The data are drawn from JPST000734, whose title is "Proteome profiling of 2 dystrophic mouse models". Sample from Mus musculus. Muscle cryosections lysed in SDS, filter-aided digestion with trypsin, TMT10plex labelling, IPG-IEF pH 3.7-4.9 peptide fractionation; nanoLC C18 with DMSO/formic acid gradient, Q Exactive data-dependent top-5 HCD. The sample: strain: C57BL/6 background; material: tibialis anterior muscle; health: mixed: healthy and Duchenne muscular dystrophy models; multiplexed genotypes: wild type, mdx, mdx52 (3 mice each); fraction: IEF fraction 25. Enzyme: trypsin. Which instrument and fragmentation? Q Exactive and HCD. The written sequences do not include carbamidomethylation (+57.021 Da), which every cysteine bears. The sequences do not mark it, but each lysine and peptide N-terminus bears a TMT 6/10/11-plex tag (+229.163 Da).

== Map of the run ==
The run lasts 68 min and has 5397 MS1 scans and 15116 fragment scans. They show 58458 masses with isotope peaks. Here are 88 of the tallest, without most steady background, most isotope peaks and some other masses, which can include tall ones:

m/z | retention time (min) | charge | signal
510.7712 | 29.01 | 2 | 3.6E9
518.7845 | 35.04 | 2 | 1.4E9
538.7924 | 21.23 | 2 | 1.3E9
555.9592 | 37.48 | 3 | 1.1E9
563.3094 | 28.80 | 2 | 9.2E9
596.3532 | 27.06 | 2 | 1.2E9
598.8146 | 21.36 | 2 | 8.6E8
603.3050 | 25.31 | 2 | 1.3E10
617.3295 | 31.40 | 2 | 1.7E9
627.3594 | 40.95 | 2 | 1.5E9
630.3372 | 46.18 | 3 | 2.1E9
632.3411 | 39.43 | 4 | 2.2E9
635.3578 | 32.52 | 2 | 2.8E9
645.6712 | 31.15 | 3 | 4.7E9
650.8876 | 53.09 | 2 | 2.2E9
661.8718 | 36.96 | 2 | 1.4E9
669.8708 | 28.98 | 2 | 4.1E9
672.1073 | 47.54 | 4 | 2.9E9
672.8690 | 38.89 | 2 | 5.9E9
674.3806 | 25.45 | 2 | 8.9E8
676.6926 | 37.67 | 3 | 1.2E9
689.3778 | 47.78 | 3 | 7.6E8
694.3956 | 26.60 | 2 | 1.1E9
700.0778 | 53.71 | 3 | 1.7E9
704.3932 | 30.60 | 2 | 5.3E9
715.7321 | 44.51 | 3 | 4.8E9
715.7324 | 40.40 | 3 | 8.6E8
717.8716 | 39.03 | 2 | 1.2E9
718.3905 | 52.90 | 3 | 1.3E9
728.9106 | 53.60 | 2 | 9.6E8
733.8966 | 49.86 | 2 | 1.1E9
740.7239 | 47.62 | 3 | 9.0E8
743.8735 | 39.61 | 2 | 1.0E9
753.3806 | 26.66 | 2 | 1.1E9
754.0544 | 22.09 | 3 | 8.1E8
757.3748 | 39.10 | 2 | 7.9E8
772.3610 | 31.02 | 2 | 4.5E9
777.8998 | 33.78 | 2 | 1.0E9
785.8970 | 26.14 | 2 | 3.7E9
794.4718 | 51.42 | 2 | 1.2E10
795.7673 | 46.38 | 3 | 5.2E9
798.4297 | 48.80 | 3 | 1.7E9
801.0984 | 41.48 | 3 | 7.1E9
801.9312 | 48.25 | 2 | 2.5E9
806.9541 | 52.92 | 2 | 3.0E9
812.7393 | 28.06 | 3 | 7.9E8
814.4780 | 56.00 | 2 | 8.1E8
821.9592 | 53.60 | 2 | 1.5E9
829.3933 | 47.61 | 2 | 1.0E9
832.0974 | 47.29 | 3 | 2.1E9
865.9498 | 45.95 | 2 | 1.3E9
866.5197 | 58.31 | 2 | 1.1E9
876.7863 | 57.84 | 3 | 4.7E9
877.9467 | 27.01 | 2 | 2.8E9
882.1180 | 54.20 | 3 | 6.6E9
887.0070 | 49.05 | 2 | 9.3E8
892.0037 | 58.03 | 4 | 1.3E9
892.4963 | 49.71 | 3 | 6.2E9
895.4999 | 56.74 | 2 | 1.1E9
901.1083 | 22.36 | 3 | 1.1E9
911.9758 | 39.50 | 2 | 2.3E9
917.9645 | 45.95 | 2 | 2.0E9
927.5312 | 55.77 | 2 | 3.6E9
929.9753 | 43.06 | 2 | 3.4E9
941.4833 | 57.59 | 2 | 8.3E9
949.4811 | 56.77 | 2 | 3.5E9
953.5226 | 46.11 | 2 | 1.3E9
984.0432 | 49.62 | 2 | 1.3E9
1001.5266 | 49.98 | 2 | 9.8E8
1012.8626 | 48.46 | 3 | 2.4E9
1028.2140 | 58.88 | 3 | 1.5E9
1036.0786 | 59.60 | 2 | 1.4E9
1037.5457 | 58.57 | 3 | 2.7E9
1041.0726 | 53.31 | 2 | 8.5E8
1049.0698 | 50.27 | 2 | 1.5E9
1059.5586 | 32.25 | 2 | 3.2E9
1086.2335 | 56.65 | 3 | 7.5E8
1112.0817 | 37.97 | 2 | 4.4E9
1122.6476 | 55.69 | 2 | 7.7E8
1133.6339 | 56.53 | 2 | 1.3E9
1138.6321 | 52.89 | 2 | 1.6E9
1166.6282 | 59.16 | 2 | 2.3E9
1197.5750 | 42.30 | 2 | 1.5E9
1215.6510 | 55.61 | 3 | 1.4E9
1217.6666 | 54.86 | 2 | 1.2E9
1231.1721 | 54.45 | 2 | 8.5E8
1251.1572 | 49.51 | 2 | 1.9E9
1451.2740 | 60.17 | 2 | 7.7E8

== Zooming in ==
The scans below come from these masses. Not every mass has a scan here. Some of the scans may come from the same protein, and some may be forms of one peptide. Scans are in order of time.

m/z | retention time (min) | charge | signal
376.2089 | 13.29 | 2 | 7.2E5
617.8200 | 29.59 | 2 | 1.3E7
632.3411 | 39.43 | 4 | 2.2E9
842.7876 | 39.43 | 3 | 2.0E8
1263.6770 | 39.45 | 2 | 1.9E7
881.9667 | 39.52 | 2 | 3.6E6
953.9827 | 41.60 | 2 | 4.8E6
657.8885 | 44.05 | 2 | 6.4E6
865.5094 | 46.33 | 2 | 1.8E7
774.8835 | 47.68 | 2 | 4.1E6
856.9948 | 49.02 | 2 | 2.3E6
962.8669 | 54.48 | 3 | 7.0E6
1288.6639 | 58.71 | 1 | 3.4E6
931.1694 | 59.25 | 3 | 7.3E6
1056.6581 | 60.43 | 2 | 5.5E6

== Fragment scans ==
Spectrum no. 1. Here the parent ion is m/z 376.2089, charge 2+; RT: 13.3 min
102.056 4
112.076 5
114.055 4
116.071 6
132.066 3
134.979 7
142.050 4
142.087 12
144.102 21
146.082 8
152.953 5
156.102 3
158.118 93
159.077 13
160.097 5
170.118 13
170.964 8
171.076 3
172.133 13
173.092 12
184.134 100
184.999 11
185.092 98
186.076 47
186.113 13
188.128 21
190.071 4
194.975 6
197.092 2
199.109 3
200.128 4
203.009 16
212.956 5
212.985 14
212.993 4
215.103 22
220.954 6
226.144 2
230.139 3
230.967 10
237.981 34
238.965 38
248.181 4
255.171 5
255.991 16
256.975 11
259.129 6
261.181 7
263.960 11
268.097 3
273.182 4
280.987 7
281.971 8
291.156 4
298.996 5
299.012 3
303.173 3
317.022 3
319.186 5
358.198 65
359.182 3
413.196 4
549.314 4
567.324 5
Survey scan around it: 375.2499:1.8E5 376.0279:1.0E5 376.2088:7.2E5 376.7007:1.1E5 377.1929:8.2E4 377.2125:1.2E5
Explained peaks: none made
Likeliest peptide: unknown

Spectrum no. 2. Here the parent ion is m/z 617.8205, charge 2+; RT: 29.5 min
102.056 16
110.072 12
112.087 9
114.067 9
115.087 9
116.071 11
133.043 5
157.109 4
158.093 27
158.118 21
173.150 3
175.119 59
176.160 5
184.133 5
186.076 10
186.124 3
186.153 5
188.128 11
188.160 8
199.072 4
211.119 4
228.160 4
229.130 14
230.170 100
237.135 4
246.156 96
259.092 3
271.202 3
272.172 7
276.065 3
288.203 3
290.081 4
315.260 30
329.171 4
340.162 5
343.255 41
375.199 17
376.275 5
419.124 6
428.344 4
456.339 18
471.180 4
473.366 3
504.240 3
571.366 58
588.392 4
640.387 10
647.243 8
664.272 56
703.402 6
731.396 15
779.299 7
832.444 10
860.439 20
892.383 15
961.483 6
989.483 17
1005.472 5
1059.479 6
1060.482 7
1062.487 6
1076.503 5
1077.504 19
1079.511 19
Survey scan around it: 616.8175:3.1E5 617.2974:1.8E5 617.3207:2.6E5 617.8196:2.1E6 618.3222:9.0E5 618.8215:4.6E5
Explained peaks: {"imm. E": 102.056, "imm. R-17": 112.087, "imm. C(cam)": 133.043, "y(1)-18": 157.109, "y(1)-17": 158.093, "y(1)": 175.119, "y(2)-17": 229.130, "whole tag": 230.170, "y(2)": 246.156, "internal EE": 259.092, "internal DC": 276.065, "internal CE": 290.081, "a(1)": 315.260, "b(1)": 343.255, "y(3)": 375.199, "internal CEE": 419.124, "a(2)": 428.344, "b(2)": 456.339, "y(4)": 504.240, "b(3)": 571.366, "y(5)-17": 647.243, "y(5)": 664.272, "a(4)": 703.402, "b(4)": 731.396, "y(6)": 779.299, "a(5)": 832.444, "b(5)": 860.439, "y(7)": 892.383, "a(6)": 961.483, "b(6)": 989.483}
Likeliest peptide: IIDCEEAR
Chance of being right: 99%
Source protein: Fructose-2,6-bisphosphatase TIGAR (Tigar, Q8BZA9)

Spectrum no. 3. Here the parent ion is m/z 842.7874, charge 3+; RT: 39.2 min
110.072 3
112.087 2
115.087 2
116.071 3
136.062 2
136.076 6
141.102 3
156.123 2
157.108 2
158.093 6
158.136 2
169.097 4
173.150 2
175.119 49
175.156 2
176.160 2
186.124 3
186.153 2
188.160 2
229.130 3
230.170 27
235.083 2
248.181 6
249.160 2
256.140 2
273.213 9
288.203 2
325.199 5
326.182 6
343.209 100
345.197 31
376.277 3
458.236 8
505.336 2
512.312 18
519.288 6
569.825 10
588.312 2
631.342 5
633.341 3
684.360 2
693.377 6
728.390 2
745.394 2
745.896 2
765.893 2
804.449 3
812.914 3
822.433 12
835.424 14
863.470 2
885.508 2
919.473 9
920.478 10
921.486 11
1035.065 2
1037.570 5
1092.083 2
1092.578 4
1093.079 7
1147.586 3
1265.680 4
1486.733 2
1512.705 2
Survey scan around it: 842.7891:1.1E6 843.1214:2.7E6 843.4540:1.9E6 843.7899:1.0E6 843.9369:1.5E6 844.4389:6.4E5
Explained peaks: {"imm. R-17": 112.087, "imm. Y": 136.076, "internal PA-28": 141.102, "y(1)-18": 157.108, "y(1)-17": 158.093, "internal PA": 169.097, "y(1)": 175.119, "y(2)-17": 229.130, "whole tag": 230.170, "y(3)-18": 325.199, "y(3)-17": 326.182, "y(3)": 343.209, "b(1)": 345.197, "y(4)": 458.236, "internal FK": 505.336, "b(5)(2+)": 519.288, "y(9)(2+)": 631.342, "b(7)(2+)": 633.341, "internal GKYD": 693.377, "y(11)(2+)": 745.394, "y(11)(2+)+i": 745.896, "b(9)(2+)": 885.508, "b(12)(2+)": 1035.065, "b(5)": 1037.570, "b(13)(2+)": 1092.578, "b(13)(2+)+i": 1093.079, "b(7)": 1265.680}
Likeliest peptide: N[Deamidated]GKYDLDFKSPDDPAR
Chance of being right: 90%
Source protein: Beta-enolase (Eno3, P21550)

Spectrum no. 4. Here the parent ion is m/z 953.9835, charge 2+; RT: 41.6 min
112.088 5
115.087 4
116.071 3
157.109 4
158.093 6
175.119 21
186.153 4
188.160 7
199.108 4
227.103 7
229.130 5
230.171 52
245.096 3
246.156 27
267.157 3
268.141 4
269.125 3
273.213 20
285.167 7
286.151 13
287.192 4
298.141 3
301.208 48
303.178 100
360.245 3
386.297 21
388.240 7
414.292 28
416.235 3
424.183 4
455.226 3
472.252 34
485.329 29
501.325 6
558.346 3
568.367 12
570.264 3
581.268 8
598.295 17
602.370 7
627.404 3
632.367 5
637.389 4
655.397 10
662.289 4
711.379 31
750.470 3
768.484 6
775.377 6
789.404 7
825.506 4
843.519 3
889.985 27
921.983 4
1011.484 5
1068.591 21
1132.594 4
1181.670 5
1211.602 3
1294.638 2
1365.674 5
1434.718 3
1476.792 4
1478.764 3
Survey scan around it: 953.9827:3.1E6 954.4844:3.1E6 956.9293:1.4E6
Explained peaks: {"imm. R-17": 112.088, "y(1)-18": 157.109, "y(1)-17": 158.093, "y(1)": 175.119, "whole tag": 230.171, "internal PM[Oxidation]": 245.096, "a(1)": 273.213, "y(2)-18": 285.167, "y(2)-17": 286.151, "b(1)": 301.208, "y(2)": 303.178, "a(2)": 386.297, "b(2)": 414.292, "b(3)": 485.329, "b(4)-64": 568.367, "y(5)-64": 598.295, "b(4)": 632.367, "b(5)-64": 655.397, "y(5)": 662.289, "y(6)-64": 711.379, "b(6)-64": 768.484, "y(6)": 775.377, "b(7)-64": 825.506, "precursor-64(2+)": 921.983, "y(9)-64": 1011.484, "b(9)-64": 1068.591, "b(9)": 1132.594, "b(10)-64": 1181.670, "y(11)-64": 1211.602}
Likeliest peptide: AIAM[Oxidation]SLGQDIPM[Oxidation]DQR
Chance of being right: 99%
Source protein: E3 ubiquitin-protein ligase HUWE1 (Huwe1, Q7TMY8)

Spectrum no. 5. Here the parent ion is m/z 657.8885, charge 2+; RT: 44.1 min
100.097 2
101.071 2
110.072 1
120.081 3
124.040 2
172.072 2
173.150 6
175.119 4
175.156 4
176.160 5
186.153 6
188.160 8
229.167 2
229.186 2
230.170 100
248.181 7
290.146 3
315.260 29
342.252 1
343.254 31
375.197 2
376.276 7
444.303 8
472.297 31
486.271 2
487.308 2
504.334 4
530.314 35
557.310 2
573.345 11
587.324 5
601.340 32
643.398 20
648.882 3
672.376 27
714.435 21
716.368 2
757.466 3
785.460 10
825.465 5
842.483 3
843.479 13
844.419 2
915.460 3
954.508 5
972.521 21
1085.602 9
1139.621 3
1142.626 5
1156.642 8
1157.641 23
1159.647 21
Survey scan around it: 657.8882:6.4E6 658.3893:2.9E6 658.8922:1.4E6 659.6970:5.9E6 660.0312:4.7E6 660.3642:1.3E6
Explained peaks: {"whole tag": 230.170, "a(1)": 315.260, "b(1)": 343.254, "y(1)": 376.276, "a(2)": 444.303, "b(2)": 472.297, "y(3)": 530.314, "a(3)": 573.345, "b(3)": 601.340, "y(4)": 643.398, "precursor-18(2+)": 648.882, "b(4)": 672.376, "y(5)": 714.435, "a(5)": 757.466, "b(5)": 785.460, "y(6)-18": 825.465, "b(6)": 842.483, "y(6)": 843.479, "y(7)-18": 954.508, "y(7)": 972.521}
Likeliest peptide: IEEALGD[Dehydrated]K
Chance of being right: 90%
Source protein: Beta-enolase (Eno3, P21550)

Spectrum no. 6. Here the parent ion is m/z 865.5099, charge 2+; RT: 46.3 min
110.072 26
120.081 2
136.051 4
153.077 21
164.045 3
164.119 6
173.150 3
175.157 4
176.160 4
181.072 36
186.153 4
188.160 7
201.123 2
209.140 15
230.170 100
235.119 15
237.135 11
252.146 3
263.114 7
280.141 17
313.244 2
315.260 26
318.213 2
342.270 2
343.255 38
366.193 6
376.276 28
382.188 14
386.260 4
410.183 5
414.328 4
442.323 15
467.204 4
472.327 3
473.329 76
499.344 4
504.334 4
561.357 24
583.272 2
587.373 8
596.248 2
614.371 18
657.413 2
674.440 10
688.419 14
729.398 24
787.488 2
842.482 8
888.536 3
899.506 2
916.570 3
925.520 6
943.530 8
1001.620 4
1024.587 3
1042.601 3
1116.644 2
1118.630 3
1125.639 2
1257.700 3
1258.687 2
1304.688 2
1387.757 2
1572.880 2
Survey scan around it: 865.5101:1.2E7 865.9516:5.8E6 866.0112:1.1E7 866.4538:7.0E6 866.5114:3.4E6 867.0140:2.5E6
Explained peaks: {"internal TV": 201.123, "whole tag": 230.170, "a(1)": 315.260, "b(1)": 343.255, "y(1)": 376.276, "a(2)": 414.328, "b(2)": 442.323, "y(2)": 473.329, "b(3)": 499.344, "y(3)": 587.373, "b(4)": 614.371, "y(4)": 688.419, "b(5)": 729.398, "y(5)": 787.488, "b(6)": 842.482, "y(6)": 888.536, "b(7)-18": 925.520, "b(7)": 943.530, "y(7)": 1001.620, "b(8)-18": 1024.587, "b(8)": 1042.601, "y(8)": 1116.644, "b(9)-18": 1125.639, "b(10)": 1257.700, "y(11)": 1387.757}
Likeliest peptide: IVGDDLTVTNPK
Chance of being right: 99%
Source protein: Beta-enolase (Eno3, P21550) (or a close relative)

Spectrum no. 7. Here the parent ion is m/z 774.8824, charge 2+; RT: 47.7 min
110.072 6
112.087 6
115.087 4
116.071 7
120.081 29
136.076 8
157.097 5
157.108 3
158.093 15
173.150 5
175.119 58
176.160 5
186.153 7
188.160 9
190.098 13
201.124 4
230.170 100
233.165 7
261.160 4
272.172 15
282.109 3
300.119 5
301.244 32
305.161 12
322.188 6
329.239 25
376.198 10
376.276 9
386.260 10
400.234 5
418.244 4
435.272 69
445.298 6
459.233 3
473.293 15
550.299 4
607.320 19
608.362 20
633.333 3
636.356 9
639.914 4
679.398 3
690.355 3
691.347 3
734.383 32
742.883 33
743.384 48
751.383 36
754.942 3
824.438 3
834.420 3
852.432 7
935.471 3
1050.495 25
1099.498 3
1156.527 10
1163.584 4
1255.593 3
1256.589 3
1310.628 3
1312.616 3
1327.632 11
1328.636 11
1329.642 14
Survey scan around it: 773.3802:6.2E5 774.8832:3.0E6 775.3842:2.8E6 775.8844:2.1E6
Explained peaks: {"imm. R-17": 112.087, "imm. F": 120.081, "imm. Y": 136.076, "y(1)-18": 157.108, "y(1)-17": 158.093, "y(1)": 175.119, "whole tag": 230.170, "internal LF-28": 233.165, "internal LF": 261.160, "a(1)": 301.244, "y(2)-17": 305.161, "y(2)": 322.188, "b(1)": 329.239, "b(2)": 386.260, "y(3)-17": 418.244, "y(3)": 435.272, "a(3)": 445.298, "b(3)": 473.293, "y(4)": 550.299, "a(4)": 608.362, "y(5)-64": 633.333, "b(4)": 636.356, "y(6)-64": 734.383, "precursor-64(2+)": 742.883, "precursor-64(2+)+i": 743.384, "b(5)": 751.383, "a(6)": 824.438, "b(6)-18": 834.420, "b(6)": 852.432, "b(7)-64": 935.471, "b(8)-64": 1050.495, "y(10)-64": 1156.527, "b(9)-64": 1163.584}
Likeliest peptide: VGSYDTM[Oxidation]DLFR
Chance of being right: 99%
Source protein: Superkiller complex protein 3 (Skic3, F8VPK0)

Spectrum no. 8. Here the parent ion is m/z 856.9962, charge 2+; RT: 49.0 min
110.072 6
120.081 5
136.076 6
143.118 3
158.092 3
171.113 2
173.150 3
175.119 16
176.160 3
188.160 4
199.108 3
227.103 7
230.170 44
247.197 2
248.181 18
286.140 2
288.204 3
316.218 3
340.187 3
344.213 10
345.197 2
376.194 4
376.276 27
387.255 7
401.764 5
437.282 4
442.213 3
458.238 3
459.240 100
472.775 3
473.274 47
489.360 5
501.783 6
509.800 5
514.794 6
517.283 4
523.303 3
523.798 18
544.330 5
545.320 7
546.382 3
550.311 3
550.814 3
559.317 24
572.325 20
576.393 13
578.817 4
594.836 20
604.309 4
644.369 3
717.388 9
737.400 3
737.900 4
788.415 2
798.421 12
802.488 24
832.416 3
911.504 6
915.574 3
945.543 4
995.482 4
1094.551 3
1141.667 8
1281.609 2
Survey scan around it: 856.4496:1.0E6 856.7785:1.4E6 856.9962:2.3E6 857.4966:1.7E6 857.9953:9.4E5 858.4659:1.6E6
Explained peaks: {"internal PE-28": 199.108, "internal PE": 227.103, "whole tag": 230.170, "a(1)": 316.218, "internal IPE": 340.187, "b(1)": 344.213, "y(1)": 376.276, "b(2)-17": 442.213, "b(2)": 459.240, "y(2)": 489.360, "a(3)": 544.330, "b(3)": 572.325, "y(3)": 576.393, "b(5)": 798.421, "y(5)": 802.488, "b(6)": 911.504, "y(6)": 915.574, "y(8)": 1141.667}
Likeliest peptide: NDIPEIPESIK
Chance of being right: 99%
Source protein: Protein scribble homolog (Scrib, Q80U72)

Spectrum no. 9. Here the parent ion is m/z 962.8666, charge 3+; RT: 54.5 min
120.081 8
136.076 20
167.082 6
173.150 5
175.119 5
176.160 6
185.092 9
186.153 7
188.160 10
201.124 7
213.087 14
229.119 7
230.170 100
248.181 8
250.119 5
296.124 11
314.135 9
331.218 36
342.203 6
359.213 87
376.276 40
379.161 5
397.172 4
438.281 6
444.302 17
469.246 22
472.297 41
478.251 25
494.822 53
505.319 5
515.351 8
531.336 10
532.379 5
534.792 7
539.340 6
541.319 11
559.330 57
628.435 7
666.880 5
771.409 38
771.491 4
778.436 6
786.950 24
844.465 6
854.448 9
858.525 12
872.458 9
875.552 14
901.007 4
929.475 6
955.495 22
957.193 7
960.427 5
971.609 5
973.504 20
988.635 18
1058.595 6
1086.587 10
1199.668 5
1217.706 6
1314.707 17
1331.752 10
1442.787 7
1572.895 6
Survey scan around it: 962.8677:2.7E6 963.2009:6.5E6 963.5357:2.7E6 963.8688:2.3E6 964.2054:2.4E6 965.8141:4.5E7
Explained peaks: {"internal SP-18": 167.082, "internal SP": 185.092, "internal IS": 201.124, "internal PD": 213.087, "internal LD": 229.119, "whole tag": 230.170, "internal PDT-18": 296.124, "internal PDT": 314.135, "a(1)": 331.218, "internal LLD": 342.203, "b(1)": 359.213, "y(1)": 376.276, "y(5)(2+)": 438.281, "a(2)": 444.302, "b(2)": 472.297, "y(6)(2+)": 494.822, "y(2)-17": 515.351, "a(3)": 531.336, "y(2)": 532.379, "b(3)-18": 541.319, "b(3)": 559.330, "y(3)-17": 628.435, "b(5)": 771.409, "y(4)-17": 771.491, "y(11)-17(2+)": 778.436, "y(11)(2+)": 786.950, "y(12)(2+)": 844.465, "b(6)-18": 854.448, "y(5)-17": 858.525, "b(6)": 872.458, "y(5)": 875.552, "y(13)(2+)": 901.007, "b(7)-18": 955.495, "precursor-17(3+)": 957.193, "y(6)-17": 971.609, "b(7)": 973.504, "y(6)": 988.635, "y(16)(2+)": 1058.595, "b(8)": 1086.587, "b(9)": 1199.668, "y(8)": 1217.706, "b(10)": 1314.707, "y(9)": 1331.752, "y(10)-17": 1442.787, "y(11)": 1572.895}
Likeliest peptide: EISPDTTLLDLQNNDISE[Methyl]LRK
Chance of being right: 90%
Source protein: Biglycan (Bgn, Q3TAF9)

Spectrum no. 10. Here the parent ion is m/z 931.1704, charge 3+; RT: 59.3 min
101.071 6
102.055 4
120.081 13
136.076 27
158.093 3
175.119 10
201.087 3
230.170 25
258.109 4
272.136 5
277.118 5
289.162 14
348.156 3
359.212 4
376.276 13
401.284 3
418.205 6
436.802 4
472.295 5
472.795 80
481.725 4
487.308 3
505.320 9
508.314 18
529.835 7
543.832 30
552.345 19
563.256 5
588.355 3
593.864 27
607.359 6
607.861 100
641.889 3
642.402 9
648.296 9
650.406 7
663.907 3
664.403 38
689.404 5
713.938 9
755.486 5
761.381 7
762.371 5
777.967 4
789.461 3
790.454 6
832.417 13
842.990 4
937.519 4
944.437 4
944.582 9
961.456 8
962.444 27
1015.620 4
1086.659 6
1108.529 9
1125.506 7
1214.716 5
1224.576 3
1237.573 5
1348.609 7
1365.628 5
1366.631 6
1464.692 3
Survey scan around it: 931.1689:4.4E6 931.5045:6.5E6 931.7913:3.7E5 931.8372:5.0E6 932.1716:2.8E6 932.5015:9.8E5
Explained peaks: {"imm. Q": 101.071, "imm. E": 102.055, "imm. F": 120.081, "y(1)-17": 158.093, "y(1)": 175.119, "internal EA": 201.087, "whole tag": 230.170, "internal QE": 258.109, "y(2)-17": 272.136, "internal EF": 277.118, "y(2)": 289.162, "internal FEA": 348.156, "b(1)": 359.212, "y(3)": 418.205, "b(4)(2+)": 472.795, "b(5)(2+)": 508.314, "b(6)(2+)": 543.832, "b(7)(2+)": 607.861, "y(5)": 648.296, "b(8)(2+)": 664.403, "b(9)(2+)": 713.938, "y(6)": 761.381, "b(10)(2+)": 777.967, "y(7)": 832.417, "y(8)-17": 944.437, "b(4)": 944.582, "y(8)": 961.456, "b(5)": 1015.620, "b(6)": 1086.659, "y(9)": 1108.529, "b(7)": 1214.716, "y(10)": 1237.573, "y(11)-17": 1348.609, "y(11)": 1365.628, "y(11)+i": 1366.631, "y(12)": 1464.692}
Likeliest peptide: EKLDAAQLVQEFEALTEENR
Chance of being right: 99%
Source protein: MAP3K7 C-terminal-like protein (Map3k7cl, P58500)

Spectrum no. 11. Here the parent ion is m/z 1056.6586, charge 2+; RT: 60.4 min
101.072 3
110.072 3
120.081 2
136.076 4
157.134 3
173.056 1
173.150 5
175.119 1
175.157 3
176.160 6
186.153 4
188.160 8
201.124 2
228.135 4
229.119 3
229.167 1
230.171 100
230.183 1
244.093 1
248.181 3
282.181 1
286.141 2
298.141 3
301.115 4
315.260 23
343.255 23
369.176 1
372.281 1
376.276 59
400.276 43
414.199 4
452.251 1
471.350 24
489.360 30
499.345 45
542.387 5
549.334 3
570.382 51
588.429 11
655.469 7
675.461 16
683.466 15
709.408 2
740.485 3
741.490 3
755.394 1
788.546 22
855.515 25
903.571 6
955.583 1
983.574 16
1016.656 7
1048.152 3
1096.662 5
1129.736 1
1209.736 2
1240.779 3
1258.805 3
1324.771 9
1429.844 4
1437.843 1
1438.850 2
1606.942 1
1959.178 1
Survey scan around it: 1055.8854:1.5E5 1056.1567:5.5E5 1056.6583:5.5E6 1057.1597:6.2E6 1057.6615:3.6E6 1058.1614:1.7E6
Explained peaks: {"imm. Q": 101.072, "internal GD": 173.056, "internal LS": 201.124, "internal GVA": 228.135, "internal LD": 229.119, "whole tag": 230.171, "internal DQ": 244.093, "internal IGD": 286.141, "internal GDQ": 301.115, "a(1)": 315.260, "b(1)": 343.255, "a(2)": 372.281, "y(1)": 376.276, "b(2)": 400.276, "internal IGDQ": 414.199, "a(3)": 471.350, "y(2)": 489.360, "b(3)": 499.345, "a(4)": 542.387, "b(4)": 570.382, "y(3)": 588.429, "a(5)": 655.469, "y(4)": 675.461, "b(5)": 683.466, "b(6)": 740.485, "y(5)": 788.546, "b(7)": 855.515, "y(6)": 903.571, "a(8)": 955.583, "b(8)": 983.574, "y(7)": 1016.656, "precursor-17(2+)": 1048.152, "b(9)": 1096.662, "y(8)": 1129.736, "b(10)": 1209.736, "y(9)-17": 1240.779, "b(11)": 1324.771, "y(11)": 1429.844, "b(12)": 1437.843, "b(12)+i": 1438.850}
Likeliest peptide: IGVAIGDQILDLSVIK
Chance of being right: 99%
Source protein: Fumarylacetoacetase (Fah, P35505)

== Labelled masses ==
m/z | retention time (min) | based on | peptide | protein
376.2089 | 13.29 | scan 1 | unknown | -
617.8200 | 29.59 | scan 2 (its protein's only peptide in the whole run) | IIDCEEAR | Tigar (rests on one peptide)
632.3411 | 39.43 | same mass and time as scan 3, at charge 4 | N[Deamidated]GKYDLDFKSPDDPAR | Eno3
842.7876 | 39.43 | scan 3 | N[Deamidated]GKYDLDFKSPDDPAR | Eno3
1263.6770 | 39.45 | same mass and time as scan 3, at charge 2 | N[Deamidated]GKYDLDFKSPDDPAR | Eno3
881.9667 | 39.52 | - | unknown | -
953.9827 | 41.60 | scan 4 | AIAM[Oxidation]SLGQDIPM[Oxidation]DQR | Huwe1
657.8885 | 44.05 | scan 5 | IEEALGD[Dehydrated]K | Eno3
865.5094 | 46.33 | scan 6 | IVGDDLTVTNPK | Eno3 (or a close relative)
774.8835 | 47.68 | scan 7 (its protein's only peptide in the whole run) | VGSYDTM[Oxidation]DLFR | Skic3 (rests on one peptide)
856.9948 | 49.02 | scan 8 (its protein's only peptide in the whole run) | NDIPEIPESIK | Scrib (rests on one peptide)
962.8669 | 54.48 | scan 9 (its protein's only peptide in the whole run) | EISPDTTLLDLQNNDISE[Methyl]LRK | Bgn (rests on one peptide)
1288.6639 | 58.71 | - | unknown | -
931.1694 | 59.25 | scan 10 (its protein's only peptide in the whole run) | EKLDAAQLVQEFEALTEENR | Map3k7cl (rests on one peptide)
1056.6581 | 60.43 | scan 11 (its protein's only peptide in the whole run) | IGVAIGDQILDLSVIK | Fah (rests on one peptide)

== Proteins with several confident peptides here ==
- Scans 3, 5 and 6: 3 peptides of Beta-enolase (Eno3, P21550). These scans cover residues 254-269, 315-326 and 413-420 of its 434 residues. 1 of the peptides could also come from a close relative.